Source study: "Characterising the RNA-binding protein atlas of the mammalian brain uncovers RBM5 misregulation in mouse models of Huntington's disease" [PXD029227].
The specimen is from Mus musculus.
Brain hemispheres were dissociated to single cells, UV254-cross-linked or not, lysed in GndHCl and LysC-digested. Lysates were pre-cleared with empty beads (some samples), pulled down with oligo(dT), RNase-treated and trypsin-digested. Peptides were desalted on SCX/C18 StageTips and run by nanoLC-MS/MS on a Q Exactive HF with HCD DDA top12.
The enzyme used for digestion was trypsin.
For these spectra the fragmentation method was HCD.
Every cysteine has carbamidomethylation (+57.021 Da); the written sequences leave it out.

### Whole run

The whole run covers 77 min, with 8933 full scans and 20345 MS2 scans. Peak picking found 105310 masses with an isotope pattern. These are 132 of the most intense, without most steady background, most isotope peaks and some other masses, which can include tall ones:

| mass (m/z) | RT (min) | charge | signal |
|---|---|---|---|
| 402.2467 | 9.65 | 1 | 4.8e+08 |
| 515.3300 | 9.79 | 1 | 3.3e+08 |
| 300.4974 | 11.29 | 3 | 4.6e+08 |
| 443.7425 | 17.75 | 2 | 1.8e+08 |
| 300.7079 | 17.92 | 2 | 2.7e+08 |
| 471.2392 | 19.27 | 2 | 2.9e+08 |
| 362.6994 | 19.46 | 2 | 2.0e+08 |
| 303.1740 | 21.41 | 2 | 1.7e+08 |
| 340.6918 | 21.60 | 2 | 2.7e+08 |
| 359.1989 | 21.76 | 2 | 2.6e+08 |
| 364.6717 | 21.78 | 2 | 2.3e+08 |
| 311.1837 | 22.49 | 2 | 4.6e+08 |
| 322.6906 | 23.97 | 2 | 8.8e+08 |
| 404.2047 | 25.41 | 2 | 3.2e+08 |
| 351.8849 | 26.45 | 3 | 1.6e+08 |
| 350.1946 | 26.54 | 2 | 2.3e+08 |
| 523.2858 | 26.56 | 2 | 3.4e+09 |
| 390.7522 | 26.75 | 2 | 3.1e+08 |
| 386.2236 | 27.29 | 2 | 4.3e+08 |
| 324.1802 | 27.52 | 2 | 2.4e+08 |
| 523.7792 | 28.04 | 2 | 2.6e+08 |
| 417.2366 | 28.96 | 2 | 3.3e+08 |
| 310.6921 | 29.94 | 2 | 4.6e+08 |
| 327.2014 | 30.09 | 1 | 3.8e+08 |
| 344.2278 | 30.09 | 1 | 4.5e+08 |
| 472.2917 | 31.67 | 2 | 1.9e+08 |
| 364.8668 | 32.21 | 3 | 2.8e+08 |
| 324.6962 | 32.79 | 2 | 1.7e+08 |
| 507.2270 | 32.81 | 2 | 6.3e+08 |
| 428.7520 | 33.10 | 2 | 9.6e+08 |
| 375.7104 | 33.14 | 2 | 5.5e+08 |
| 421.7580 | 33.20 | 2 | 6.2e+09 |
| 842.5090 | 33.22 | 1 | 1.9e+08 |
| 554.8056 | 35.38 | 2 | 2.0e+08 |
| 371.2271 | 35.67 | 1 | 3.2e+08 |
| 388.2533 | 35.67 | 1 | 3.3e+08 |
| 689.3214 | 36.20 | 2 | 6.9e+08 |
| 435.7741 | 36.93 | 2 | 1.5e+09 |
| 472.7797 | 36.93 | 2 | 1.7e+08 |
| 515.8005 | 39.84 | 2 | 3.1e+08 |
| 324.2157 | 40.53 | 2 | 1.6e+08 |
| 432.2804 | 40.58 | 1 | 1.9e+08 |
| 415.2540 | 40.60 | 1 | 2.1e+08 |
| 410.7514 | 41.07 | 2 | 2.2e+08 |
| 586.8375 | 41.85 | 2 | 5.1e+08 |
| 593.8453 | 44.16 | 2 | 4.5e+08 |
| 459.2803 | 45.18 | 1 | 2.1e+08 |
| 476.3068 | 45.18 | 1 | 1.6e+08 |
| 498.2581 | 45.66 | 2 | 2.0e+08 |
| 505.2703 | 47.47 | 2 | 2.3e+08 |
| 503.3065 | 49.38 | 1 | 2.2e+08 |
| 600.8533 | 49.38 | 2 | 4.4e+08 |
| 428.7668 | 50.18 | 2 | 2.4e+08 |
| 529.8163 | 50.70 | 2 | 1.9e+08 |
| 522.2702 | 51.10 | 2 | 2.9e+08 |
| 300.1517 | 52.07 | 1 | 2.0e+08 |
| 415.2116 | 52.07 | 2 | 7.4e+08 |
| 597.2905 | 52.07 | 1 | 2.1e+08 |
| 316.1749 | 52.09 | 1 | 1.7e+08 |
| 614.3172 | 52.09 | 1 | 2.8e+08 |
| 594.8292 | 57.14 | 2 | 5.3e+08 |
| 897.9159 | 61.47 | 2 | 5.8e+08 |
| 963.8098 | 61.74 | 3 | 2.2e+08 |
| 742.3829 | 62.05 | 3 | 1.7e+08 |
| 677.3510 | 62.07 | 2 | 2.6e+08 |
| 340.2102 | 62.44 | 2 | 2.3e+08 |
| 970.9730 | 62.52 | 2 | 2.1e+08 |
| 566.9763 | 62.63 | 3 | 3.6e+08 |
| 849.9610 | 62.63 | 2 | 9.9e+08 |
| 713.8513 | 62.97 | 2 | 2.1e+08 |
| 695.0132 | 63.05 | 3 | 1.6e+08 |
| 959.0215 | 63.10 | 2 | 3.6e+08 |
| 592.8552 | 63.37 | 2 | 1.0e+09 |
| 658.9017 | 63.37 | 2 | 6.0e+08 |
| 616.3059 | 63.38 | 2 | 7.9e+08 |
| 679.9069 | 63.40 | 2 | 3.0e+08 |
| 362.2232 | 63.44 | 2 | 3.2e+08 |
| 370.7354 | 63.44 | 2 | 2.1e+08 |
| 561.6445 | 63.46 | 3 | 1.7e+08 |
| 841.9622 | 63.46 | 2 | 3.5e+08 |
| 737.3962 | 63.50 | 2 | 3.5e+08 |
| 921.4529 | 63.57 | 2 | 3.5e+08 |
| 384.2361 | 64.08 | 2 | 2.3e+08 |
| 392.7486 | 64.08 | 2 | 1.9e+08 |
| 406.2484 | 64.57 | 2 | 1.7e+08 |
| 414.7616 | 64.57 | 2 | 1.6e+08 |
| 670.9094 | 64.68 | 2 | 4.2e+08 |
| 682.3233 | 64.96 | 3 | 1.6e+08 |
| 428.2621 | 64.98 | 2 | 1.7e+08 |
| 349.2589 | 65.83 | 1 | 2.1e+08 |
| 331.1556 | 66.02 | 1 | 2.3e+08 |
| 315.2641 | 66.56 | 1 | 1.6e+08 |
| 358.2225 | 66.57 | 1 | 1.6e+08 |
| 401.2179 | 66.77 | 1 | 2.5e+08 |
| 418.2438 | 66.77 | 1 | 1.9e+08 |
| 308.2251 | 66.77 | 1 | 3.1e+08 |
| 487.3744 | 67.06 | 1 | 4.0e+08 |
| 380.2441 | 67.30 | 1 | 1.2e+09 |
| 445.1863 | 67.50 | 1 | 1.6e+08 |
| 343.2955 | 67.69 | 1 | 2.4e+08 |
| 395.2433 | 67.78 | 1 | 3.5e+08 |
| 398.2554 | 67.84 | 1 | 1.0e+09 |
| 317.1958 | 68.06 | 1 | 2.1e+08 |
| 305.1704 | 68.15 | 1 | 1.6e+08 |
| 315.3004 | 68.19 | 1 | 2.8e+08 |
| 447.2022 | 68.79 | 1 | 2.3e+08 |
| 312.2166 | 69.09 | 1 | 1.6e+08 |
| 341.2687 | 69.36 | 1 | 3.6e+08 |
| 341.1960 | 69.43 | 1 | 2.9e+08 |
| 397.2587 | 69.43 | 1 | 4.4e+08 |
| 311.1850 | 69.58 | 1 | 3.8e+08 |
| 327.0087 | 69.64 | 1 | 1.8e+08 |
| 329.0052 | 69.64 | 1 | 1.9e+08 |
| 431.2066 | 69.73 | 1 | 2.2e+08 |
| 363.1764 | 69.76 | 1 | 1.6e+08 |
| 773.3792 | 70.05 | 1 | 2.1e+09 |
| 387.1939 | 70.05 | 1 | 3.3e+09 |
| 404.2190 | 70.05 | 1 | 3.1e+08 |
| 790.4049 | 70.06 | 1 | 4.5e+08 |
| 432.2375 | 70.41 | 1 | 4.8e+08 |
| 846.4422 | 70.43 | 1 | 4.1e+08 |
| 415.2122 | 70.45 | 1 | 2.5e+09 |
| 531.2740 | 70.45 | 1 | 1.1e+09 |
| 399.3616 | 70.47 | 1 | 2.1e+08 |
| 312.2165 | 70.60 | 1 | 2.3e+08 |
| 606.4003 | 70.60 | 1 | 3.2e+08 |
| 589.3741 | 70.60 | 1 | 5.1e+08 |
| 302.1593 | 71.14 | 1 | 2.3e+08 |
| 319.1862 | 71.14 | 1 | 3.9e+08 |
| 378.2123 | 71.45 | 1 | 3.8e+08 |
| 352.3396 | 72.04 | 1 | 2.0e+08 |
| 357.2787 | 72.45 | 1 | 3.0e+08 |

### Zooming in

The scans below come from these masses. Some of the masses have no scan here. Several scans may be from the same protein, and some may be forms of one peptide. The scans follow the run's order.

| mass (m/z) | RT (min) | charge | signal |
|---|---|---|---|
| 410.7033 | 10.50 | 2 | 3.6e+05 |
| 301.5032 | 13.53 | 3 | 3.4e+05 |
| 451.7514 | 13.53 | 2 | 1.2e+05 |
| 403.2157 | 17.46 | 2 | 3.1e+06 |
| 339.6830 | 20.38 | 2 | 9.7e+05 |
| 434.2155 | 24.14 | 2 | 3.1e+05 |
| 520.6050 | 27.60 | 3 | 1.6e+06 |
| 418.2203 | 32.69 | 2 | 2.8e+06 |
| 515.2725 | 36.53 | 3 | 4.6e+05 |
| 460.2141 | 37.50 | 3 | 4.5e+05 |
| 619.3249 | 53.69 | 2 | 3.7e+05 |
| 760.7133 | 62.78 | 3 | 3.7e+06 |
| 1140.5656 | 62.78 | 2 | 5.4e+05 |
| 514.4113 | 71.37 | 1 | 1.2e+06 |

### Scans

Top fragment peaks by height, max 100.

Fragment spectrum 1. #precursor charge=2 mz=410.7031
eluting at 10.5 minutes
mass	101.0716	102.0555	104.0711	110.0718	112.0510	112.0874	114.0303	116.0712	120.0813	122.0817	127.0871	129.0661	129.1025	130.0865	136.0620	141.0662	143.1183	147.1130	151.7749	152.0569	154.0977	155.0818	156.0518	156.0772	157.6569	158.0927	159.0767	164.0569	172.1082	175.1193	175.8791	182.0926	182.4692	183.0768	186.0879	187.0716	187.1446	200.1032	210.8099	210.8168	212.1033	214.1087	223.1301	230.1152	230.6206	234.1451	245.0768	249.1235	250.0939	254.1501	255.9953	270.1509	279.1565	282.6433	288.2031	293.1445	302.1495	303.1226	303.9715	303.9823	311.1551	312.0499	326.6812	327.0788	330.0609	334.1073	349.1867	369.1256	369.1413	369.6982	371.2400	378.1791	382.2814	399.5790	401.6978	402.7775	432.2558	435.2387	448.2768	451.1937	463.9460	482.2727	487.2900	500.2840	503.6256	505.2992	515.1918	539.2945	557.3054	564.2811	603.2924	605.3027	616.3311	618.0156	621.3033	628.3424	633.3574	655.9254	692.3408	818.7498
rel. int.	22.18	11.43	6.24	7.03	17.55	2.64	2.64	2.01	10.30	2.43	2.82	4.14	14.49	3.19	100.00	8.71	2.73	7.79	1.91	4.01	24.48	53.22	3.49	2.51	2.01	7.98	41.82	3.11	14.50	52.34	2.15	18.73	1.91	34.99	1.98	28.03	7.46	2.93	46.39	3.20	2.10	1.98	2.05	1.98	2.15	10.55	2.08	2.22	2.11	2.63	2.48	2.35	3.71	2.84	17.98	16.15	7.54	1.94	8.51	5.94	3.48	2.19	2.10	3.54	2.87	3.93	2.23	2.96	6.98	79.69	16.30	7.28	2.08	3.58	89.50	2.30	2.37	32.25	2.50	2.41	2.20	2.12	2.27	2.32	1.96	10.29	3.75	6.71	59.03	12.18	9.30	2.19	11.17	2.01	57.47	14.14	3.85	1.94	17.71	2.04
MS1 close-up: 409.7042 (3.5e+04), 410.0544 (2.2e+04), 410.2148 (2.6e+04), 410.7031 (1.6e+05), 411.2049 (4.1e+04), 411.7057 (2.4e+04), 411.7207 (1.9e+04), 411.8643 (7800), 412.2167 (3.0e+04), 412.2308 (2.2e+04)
Candidates, best first:
#1 QAGEM[+15.9949]IR - 0.99
Explained peaks: y1 at 175.12; y2 at 288.20; y3 at 435.24; y4 at 564.28; y4++ at 282.64; y5 at 621.30; y5++ at 311.16; y6 at 692.34; b2 at 200.10; y1-NH3 at 158.09; y3-CH4SO at 371.24; y4-CH4SO at 500.28; y5-CH4SO at 557.31; y5-H2O at 603.29; y5-CH4SO++ at 279.16; y5-H2O++ at 302.15; y6-CH4SO at 628.34; b2-H2O at 182.09; b2-NH3 at 183.08; b4-NH3 at 369.14; b5-H2O at 515.19; a1 at 101.07; a2 at 172.11; p-H2O++ at 401.70; int(GEM[+15.9949]) at 334.11; immonium E at 102.06; immonium R-NH3 at 112.09

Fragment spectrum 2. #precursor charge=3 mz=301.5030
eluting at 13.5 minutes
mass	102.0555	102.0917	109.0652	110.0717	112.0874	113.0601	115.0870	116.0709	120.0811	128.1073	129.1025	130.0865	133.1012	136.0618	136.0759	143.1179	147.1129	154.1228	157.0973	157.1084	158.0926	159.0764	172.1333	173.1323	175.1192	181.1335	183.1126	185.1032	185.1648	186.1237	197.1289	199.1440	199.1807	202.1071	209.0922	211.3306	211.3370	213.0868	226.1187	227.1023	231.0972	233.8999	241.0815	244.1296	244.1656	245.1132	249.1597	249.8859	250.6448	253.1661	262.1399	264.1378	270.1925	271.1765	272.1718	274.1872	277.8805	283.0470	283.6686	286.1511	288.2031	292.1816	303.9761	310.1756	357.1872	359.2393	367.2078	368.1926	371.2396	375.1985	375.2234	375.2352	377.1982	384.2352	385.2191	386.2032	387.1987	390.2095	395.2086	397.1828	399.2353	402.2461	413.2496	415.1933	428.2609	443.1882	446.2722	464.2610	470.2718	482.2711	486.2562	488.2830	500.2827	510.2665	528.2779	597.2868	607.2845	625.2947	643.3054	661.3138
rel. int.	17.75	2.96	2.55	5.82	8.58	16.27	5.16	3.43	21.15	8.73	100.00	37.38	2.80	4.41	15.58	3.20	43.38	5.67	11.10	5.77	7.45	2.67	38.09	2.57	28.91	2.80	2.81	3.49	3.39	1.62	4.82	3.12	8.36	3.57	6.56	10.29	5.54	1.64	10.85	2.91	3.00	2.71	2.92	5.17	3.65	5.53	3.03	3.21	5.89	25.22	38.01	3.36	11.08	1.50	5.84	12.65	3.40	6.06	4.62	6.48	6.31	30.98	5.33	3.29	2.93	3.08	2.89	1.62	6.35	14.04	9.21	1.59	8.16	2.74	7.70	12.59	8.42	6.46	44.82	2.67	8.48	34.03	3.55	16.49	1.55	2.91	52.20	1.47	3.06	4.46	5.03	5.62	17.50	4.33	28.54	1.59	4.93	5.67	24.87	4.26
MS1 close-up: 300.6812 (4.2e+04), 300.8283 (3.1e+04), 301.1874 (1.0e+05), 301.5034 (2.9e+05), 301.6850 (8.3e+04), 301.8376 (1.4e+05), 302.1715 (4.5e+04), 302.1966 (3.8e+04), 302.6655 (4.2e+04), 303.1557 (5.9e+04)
Candidates, best first:
#1 IREEIDK - 0.99
Explained peaks: y1 at 147.11; y2 at 262.14; y3 at 375.22; y6++ at 395.21; b2 at 270.19; b3 at 399.24; b4 at 528.28; y1-H2O at 129.10; y1-NH3 at 130.09; y2-H2O at 244.13; y2-NH3 at 245.11; y4-H2O at 486.26; y6-H2O++ at 386.20; b2-NH3 at 253.17; b4-H2O at 510.27; a3 at 371.24; a4 at 500.28; int(REE-H2O) at 397.18; int(REE) at 415.19; immonium E at 102.06; immonium R-NH3 at 112.09

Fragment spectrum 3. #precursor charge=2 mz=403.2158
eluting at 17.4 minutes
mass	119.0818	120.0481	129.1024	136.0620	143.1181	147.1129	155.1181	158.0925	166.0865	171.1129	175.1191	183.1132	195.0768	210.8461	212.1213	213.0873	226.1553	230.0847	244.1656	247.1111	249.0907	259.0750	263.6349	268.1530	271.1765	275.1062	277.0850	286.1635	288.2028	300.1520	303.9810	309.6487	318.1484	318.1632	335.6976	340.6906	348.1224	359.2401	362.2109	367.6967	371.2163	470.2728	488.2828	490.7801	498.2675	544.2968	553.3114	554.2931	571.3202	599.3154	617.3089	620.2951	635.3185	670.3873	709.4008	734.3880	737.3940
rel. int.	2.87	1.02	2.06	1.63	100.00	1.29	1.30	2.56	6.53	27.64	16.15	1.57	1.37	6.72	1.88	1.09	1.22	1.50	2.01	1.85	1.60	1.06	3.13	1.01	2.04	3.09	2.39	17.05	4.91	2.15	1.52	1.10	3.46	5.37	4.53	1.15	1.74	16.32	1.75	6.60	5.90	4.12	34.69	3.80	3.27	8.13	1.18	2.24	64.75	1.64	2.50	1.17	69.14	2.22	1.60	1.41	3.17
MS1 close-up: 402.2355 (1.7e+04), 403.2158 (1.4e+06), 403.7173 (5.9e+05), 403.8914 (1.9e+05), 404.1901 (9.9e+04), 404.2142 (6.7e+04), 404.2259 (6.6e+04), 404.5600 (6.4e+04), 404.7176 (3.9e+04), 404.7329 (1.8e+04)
Candidates, best first:
#1 AVM[+15.9949]EALR - 0.99
Explained peaks: y1 at 175.12; y2 at 288.20; y3 at 359.24; y4 at 488.28; y5 at 635.32; y5++ at 318.16; y6 at 734.39; y6++ at 367.70; b2 at 171.11; b3 at 318.15; y1-NH3 at 158.09; y2-NH3 at 271.18; y4-H2O at 470.27; y5-CH4SO at 571.32; y5-H2O at 617.31; y5-CH4SO++ at 286.16; y5-NH3++ at 309.65; y6-CH4SO at 670.39; y6-CH4SO++ at 335.70; a2 at 143.12; p-CH4SO++ at 371.22; int(VM[+15.9949]) at 247.11; int(M[+15.9949]E-CO) at 249.09; int(M[+15.9949]E-H2O) at 259.08; int(M[+15.9949]E) at 277.09; int(M[+15.9949]EA) at 348.12

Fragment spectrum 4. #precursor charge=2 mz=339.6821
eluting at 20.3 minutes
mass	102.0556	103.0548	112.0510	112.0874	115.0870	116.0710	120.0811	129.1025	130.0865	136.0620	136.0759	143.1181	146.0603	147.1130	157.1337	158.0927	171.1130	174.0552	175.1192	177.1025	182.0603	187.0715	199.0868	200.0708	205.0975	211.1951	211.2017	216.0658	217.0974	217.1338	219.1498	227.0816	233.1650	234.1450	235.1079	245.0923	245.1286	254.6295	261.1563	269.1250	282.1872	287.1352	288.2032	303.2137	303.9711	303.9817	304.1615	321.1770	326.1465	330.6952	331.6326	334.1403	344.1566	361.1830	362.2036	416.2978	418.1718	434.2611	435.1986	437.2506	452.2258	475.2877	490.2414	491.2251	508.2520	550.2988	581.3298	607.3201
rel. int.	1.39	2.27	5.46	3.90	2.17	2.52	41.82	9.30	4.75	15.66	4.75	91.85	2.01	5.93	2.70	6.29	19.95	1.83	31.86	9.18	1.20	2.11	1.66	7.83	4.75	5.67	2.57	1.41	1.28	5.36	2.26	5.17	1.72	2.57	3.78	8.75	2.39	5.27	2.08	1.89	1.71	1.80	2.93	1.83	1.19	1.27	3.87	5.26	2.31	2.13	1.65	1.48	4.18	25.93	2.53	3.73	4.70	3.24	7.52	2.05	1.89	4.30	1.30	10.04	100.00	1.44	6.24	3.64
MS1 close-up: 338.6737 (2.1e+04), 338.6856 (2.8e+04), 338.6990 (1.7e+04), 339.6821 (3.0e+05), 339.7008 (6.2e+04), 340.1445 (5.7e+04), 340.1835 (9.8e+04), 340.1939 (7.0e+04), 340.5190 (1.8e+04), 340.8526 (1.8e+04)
Candidates, best first: no confident match

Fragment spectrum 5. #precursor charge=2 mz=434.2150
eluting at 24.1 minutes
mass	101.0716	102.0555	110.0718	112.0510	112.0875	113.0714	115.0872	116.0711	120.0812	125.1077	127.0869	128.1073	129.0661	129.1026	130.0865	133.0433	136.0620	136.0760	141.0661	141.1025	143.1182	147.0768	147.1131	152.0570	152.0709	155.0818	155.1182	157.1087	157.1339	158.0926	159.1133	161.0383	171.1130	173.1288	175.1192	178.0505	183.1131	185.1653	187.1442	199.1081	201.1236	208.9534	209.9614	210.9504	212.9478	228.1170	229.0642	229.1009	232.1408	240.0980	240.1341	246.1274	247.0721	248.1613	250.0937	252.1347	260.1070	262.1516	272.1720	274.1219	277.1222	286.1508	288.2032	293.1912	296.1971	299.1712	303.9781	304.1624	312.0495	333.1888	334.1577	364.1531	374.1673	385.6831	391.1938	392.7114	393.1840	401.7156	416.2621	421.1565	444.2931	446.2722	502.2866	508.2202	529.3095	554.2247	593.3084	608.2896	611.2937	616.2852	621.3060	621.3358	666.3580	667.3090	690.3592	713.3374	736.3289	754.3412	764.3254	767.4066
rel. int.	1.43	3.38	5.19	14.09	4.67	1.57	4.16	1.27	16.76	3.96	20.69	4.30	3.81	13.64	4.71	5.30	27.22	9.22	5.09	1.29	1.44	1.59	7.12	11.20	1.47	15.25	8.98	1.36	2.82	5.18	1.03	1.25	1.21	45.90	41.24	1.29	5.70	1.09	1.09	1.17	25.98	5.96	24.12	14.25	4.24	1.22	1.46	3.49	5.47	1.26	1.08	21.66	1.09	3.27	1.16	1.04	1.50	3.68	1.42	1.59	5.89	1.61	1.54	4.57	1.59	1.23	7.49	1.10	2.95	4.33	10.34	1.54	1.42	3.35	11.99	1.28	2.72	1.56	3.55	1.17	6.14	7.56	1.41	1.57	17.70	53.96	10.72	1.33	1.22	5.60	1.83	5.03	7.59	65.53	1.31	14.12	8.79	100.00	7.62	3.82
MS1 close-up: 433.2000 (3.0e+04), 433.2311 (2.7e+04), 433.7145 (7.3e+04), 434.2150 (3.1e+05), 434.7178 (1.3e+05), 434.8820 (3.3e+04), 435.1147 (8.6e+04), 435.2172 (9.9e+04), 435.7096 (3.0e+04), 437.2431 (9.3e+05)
Candidates, best first:
#1 LSIM[+31.9898]SER - 0.90
Explained peaks: y1 at 175.12; y2 at 304.16; y3 at 391.19; y4 at 554.22; y5 at 667.31; y5++ at 334.16; y6 at 754.34; b2 at 201.12; y1-H2O at 157.11; y1-NH3 at 158.09; y2-H2O at 286.15; y3-NH3 at 374.17; y6-H2O at 736.33; b2-H2O at 183.11; b3-H2O at 296.20; a2 at 173.13; int(IM[+31.9898]) at 277.12; int(SIM[+31.9898]) at 364.15; immonium E at 102.06; immonium R-NH3 at 112.09

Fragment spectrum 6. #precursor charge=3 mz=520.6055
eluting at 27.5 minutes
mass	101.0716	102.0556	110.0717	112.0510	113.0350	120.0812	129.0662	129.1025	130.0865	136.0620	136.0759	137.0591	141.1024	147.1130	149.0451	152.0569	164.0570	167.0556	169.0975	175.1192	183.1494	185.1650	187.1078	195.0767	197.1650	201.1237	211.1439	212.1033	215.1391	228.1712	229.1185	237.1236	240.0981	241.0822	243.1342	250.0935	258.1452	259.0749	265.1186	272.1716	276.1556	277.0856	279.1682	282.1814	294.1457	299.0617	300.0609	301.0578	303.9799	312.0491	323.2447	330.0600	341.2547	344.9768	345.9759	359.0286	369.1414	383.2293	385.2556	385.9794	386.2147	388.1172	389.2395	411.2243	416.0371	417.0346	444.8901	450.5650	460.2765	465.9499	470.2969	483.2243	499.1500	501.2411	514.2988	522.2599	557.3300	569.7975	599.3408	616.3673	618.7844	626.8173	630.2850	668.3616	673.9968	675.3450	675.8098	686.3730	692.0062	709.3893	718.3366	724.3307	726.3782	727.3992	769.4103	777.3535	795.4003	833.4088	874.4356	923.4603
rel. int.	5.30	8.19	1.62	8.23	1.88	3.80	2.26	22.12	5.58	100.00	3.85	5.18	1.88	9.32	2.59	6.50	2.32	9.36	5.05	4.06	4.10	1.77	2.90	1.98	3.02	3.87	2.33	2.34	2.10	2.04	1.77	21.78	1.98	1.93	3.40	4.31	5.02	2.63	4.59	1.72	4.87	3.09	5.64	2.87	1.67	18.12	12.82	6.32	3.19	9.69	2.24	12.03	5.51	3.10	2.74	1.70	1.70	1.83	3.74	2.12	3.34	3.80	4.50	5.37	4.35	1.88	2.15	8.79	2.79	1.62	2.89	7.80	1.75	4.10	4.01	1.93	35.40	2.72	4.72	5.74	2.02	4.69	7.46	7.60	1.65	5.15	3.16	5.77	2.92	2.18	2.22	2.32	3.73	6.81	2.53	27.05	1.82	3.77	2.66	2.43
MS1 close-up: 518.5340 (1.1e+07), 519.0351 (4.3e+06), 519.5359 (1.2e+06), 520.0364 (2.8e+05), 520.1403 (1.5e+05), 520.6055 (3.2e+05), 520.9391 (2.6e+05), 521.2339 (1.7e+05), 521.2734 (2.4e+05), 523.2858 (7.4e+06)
Candidates, best first:
#1 KVIEEQM[+15.9949]EPALEK - 0.99
Explained peaks: y1 at 147.11; y2 at 276.16; y3 at 389.24; y4 at 460.28; y5 at 557.33; y5++ at 279.17; y6 at 686.37; y7 at 833.41; b2 at 228.17; b3 at 341.25; b4 at 470.30; b5 at 599.34; b6 at 727.40; b7 at 874.44; y1-H2O at 129.10; y1-NH3 at 130.09; y2-H2O at 258.15; y6-H2O at 668.36; y7-CH4SO at 769.41; b2-NH3 at 211.14; b3-H2O at 323.24; b6-H2O at 709.39; int(PAL) at 282.18; int(EPAL) at 411.22; immonium Q at 101.07; immonium E at 102.06

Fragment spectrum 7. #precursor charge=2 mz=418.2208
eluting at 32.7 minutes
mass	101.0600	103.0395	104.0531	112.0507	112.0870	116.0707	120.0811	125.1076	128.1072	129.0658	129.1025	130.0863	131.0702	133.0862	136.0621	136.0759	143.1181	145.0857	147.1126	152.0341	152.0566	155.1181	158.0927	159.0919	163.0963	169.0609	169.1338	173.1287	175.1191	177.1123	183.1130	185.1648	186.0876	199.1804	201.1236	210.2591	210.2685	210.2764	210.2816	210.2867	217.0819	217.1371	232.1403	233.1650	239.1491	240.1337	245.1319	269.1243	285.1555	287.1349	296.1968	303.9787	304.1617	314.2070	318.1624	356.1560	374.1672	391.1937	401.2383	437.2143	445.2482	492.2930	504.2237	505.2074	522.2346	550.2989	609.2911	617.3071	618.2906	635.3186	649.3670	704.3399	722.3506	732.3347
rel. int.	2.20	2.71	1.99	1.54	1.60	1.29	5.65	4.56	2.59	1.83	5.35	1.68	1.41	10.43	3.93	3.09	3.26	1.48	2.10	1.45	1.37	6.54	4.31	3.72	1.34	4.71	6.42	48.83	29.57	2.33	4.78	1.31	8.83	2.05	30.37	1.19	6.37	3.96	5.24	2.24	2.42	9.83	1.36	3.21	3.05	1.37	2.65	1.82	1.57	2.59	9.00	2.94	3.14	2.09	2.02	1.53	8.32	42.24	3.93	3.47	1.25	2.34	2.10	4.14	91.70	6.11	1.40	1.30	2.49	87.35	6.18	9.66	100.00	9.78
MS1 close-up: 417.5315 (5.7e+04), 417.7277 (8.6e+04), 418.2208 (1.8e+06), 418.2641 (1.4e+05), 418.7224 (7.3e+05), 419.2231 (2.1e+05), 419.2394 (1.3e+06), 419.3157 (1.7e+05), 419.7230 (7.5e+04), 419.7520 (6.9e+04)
Relative to scan 5, the neutral mass is about 31.99 Da lighter. The peaks in common include scan 5's b2, y1, y2 and y3. Shifted by that mass, divided by the ion's charge: that scan's y4 to 522.23, y5 to 635.32, y5++ to 318.16, y6 to 722.35.
Candidates, best first:
#1 LSIMSER - 0.99
Explained peaks: y1 at 175.12; y2 at 304.16; y3 at 391.19; y4 at 522.23; y5 at 635.32; y5++ at 318.16; y6 at 722.35; b2 at 201.12; b3 at 314.21; b4 at 445.25; y1-NH3 at 158.09; y2-NH3 at 287.13; y3-NH3 at 374.17; y4-H2O at 504.22; y4-NH3 at 505.21; y5-H2O at 617.31; y5-NH3 at 618.29; y6-H2O at 704.34; b2-H2O at 183.11; b3-H2O at 296.20; a2 at 173.13; int(SE) at 217.08; int(IM-CO) at 217.14; int(IM) at 245.13; immonium M at 104.05; immonium R-NH3 at 112.09

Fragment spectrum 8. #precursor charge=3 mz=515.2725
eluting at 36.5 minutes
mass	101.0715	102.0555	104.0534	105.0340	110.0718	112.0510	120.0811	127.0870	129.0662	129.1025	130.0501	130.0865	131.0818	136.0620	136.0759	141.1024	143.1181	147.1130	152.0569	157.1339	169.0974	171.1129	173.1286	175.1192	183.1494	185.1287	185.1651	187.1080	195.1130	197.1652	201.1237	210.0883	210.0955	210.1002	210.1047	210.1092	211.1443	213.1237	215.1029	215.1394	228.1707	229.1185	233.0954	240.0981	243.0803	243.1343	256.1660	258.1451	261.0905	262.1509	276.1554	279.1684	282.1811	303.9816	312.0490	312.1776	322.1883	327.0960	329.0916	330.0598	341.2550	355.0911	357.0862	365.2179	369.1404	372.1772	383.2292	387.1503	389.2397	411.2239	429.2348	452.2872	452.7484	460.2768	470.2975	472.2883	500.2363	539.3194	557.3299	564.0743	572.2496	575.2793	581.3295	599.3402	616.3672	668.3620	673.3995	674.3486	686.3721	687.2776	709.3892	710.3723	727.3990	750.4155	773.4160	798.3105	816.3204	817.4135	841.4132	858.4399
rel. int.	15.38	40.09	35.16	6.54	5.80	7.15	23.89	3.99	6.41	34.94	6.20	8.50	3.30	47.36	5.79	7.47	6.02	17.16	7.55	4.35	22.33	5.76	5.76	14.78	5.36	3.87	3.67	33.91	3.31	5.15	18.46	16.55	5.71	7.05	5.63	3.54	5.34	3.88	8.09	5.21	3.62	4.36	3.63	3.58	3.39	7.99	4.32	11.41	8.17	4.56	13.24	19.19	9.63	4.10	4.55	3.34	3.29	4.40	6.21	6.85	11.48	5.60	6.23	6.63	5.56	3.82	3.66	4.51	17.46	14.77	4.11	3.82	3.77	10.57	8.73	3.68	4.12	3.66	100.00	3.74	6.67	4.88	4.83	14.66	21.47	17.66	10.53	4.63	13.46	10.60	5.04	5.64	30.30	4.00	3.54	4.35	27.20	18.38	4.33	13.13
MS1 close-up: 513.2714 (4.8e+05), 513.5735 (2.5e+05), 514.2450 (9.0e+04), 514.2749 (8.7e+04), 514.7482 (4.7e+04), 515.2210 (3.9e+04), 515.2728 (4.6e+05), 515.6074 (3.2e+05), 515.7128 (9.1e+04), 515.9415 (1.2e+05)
Compared with scan 6, the neutral mass is about 16.00 Da lighter. Shared peaks include that scan's b6, y1, y2, y3, y4, y5, y5++ and y6. Shifted by that mass: that scan's b7 to 858.44, y7 to 817.41.
Candidates, best first:
#1 KVIEEQMEPALEK - 0.99
Explained peaks: y1 at 147.11; y2 at 276.16; y3 at 389.24; y4 at 460.28; y5 at 557.33; y5++ at 279.17; y6 at 686.37; y7 at 817.41; b2 at 228.17; b3 at 341.26; b4 at 470.30; b5 at 599.34; b6 at 727.40; b7 at 858.44; y1-H2O at 129.10; y1-NH3 at 130.09; y2-H2O at 258.15; y5-H2O at 539.32; y6-H2O at 668.36; b2-NH3 at 211.14; b4-H2O at 452.29; b5-H2O at 581.33; b6-H2O at 709.39; b6-NH3 at 710.37; b7-NH3 at 841.41; int(PAL) at 282.18; int(EEQ-H2O) at 369.14; int(IEE) at 372.18; int(EEQ) at 387.15; int(EPAL) at 411.22; int(IEEQ) at 500.24; immonium Q at 101.07; immonium E at 102.06; immonium M at 104.05
Apparently also in the isolation window: GVVVVGVEDR, 2+, precursor 514.79. Ions: y1 at 175.12; b3 at 256.17; y5 at 575.28; y6 at 674.35; y7 at 773.42

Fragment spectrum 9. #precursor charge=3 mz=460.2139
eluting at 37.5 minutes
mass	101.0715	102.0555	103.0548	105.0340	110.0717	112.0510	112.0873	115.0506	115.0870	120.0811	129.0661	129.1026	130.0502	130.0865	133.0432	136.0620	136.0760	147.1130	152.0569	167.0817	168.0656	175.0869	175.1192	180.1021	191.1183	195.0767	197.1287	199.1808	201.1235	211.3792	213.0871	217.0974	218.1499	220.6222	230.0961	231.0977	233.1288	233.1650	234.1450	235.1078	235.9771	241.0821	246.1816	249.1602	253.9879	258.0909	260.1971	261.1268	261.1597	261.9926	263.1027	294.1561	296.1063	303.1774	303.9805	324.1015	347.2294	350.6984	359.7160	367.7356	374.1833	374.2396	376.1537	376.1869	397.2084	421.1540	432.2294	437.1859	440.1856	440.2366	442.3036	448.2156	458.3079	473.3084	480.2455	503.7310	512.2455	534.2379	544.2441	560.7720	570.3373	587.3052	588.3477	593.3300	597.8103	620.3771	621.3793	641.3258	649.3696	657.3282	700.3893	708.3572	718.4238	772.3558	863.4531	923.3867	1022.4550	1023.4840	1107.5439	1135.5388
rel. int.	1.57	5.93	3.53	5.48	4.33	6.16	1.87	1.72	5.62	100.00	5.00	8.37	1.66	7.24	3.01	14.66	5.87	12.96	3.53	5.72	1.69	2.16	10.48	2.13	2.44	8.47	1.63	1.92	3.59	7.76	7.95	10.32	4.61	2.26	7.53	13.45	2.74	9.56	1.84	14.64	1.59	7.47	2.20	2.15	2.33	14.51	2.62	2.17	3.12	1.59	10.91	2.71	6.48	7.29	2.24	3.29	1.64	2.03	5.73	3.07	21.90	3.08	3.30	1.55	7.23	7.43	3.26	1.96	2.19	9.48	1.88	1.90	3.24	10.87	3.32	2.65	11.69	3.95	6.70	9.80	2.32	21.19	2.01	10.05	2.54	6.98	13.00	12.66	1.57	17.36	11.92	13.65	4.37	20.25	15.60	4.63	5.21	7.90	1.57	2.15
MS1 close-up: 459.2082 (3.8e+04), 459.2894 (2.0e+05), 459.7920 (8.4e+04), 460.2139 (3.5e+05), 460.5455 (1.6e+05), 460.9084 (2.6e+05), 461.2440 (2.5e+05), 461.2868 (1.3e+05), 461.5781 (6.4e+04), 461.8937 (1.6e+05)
Candidates, best first:
#1 EEPCYIFHQR - 0.99
Explained peaks: y1 at 175.12; y2 at 303.18; y3 at 440.24; y3++ at 220.62; y4 at 587.31; y4++ at 294.16; y5 at 700.39; y5++ at 350.70; y6 at 863.45; y6++ at 432.23; y7 at 1023.48; y7++ at 512.25; y8++ at 560.77; y8+++ at 374.18; y7-NH3++ at 503.73; b2-H2O at 241.08; a1 at 102.06; a2 at 231.10; int(PCY) at 421.15; int(CYI) at 437.19; int(PCYI) at 534.24; immonium Q at 101.07; immonium H at 110.07; immonium R-NH3 at 112.09; immonium F at 120.08; immonium C(cam) at 133.04; immonium Y at 136.08

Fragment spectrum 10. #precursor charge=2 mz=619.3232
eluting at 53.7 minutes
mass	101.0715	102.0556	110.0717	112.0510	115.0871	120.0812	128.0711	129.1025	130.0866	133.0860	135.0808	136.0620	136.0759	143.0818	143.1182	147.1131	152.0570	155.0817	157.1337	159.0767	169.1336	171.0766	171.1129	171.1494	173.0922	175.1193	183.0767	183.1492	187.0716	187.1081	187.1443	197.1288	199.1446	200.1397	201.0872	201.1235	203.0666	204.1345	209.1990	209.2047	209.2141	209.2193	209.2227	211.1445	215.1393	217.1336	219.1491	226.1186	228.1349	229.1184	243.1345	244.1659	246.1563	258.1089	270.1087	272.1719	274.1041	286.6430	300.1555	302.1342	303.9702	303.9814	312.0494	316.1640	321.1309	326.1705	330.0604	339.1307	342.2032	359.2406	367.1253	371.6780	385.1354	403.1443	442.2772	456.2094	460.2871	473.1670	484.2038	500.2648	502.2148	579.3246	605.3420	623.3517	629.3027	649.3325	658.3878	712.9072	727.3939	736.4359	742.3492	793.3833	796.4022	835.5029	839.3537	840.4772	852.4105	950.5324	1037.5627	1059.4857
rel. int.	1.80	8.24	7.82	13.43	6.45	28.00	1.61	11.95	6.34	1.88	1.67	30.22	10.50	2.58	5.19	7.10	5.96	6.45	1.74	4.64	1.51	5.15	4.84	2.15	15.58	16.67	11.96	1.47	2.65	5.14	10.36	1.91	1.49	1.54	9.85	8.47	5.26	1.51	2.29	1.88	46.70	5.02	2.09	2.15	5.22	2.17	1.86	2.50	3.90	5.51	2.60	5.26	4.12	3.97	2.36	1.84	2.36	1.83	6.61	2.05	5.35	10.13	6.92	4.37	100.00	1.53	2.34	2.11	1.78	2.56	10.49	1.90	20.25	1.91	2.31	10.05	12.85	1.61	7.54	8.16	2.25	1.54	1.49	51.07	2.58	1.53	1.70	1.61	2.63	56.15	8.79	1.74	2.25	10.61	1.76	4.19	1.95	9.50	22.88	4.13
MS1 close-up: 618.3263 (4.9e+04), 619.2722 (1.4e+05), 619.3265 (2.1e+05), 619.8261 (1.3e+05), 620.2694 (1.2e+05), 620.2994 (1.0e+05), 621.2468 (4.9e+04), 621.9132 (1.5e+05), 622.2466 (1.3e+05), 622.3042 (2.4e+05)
Candidates, best first:
#1 EASDVLYTIAR - 0.99
Explained peaks: y1 at 175.12; y2 at 246.16; y3 at 359.24; y4 at 460.29; y5 at 623.35; y6 at 736.44; y7 at 835.50; y8 at 950.53; y9 at 1037.56; b2 at 201.09; b4 at 403.14; b5 at 502.21; y4-H2O at 442.28; y5-H2O at 605.34; b2-H2O at 183.08; b3-H2O at 270.11; b4-H2O at 385.14; b5-H2O at 484.20; a1 at 102.06; a2 at 173.09; int(ASD) at 274.10; int(SDV) at 302.13; immonium Y at 136.08

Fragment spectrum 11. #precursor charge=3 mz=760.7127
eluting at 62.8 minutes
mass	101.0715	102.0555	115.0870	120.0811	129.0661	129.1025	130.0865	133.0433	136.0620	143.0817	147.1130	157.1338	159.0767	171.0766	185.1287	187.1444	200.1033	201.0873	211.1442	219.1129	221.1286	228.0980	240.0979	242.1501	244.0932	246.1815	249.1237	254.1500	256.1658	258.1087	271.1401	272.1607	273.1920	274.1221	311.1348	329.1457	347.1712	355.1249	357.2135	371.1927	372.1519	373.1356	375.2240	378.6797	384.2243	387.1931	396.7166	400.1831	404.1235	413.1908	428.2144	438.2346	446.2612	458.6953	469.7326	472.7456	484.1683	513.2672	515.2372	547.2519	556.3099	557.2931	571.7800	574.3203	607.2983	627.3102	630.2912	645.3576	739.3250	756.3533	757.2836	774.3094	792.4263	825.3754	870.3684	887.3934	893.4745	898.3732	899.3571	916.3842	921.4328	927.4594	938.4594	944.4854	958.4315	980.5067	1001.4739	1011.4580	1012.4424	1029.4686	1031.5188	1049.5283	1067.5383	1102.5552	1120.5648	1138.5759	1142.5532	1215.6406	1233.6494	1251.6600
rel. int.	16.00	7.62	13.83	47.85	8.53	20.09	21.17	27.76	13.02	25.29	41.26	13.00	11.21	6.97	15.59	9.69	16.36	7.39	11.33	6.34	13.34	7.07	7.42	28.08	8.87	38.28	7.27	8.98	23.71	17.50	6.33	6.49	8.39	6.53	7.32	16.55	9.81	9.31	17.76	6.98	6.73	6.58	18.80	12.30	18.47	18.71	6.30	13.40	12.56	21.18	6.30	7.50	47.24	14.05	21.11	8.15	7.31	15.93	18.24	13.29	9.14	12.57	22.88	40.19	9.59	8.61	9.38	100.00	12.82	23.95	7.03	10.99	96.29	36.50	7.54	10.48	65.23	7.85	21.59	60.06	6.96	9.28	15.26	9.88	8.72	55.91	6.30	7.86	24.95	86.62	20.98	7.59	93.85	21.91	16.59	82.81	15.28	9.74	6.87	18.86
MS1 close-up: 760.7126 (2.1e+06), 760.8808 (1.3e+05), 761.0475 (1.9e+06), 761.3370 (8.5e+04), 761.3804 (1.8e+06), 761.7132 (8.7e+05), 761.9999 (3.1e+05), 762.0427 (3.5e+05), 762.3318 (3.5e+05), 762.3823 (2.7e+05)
Candidates, best first:
#1 AALQENECLLASSTFAQAEVK - 0.99
Explained peaks: y1 at 147.11; y2 at 246.18; y3 at 375.22; y4 at 446.26; y5 at 574.32; y6 at 645.36; y7 at 792.43; y7++ at 396.72; y8 at 893.47; y9 at 980.51; y10 at 1067.54; y11 at 1138.58; y12 at 1251.66; b2 at 143.08; b3 at 256.17; b4 at 384.22; b5 at 513.27; b6 at 627.31; b7 at 756.35; b8 at 916.38; b9 at 1029.47; b10 at 1142.55; y1-H2O at 129.10; y1-NH3 at 130.09; y3-H2O at 357.21; y5-H2O at 556.31; y5-NH3 at 557.29; y8-H2O++ at 438.23; y10-H2O at 1049.53; y11-H2O at 1120.56; y12-H2O at 1233.65; b7-NH3 at 739.33; b8-H2O at 898.37; b8-NH3 at 899.36; b9-H2O at 1011.46; b9-NH3 at 1012.44; a2 at 115.09; a9 at 1001.47; int(AL-CO) at 157.13; int(AS) at 159.08; int(AL) at 185.13; int(AQ) at 200.10; int(AE) at 201.09; int(FA) at 219.11; int(TF-CO) at 221.13; int(QE-H2O) at 240.10; int(LQ) at 242.15; int(EN) at 244.09; int(TF) at 249.12; int(LAS-H2O) at 254.15; int(QE) at 258.11; int(AQA) at 271.14; int(LAS) at 272.16; int(CL) at 274.12; int(QAE-H2O) at 311.13; int(QAE) at 329.15; int(FAQ) at 347.17; int(ENE-H2O) at 355.12; int(LQE) at 371.19; int(QEN) at 372.15; int(ENE) at 373.14; int(AQAE) at 400.18; int(NEC) at 404.12; int(QAEV) at 428.21; immonium Q at 101.07; immonium E at 102.06; immonium F at 120.08; immonium C(cam) at 133.04

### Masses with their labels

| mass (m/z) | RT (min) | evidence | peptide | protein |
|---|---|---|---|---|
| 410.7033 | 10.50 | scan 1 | QAGEM[+15.9949]IR | Impa1 |
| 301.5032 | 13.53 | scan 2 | IREEIDK | Septin5 |
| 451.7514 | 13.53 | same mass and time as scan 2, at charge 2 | IREEIDK | Septin5 |
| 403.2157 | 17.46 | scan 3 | AVM[+15.9949]EALR | Lrpprc |
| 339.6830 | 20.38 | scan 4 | not assigned | - |
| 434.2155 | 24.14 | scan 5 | LSIM[+31.9898]SER | Lrpprc |
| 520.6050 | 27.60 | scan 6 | KVIEEQM[+15.9949]EPALEK | Lrpprc |
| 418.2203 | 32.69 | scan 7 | LSIMSER | Lrpprc |
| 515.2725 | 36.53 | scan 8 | KVIEEQMEPALEK | Lrpprc |
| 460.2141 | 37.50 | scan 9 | EEPCYIFHQR | Mrpl37 |
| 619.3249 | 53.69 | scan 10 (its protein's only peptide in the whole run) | EASDVLYTIAR | Rps6ka2 (rests on one peptide) |
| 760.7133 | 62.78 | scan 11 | AALQENECLLASSTFAQAEVK | Lrpprc |
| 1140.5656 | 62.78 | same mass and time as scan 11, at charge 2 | AALQENECLLASSTFAQAEVK | Lrpprc |
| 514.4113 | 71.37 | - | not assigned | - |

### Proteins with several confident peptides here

- Scans 3, 5, 6, 7, 8 and 11: 4 peptides of Leucine-rich PPR motif-containing protein, mitochondrial (Lrpprc, Q6PB66). These scans cover residues 424-430, 492-512 and 1222-1241 of its 1392 residues.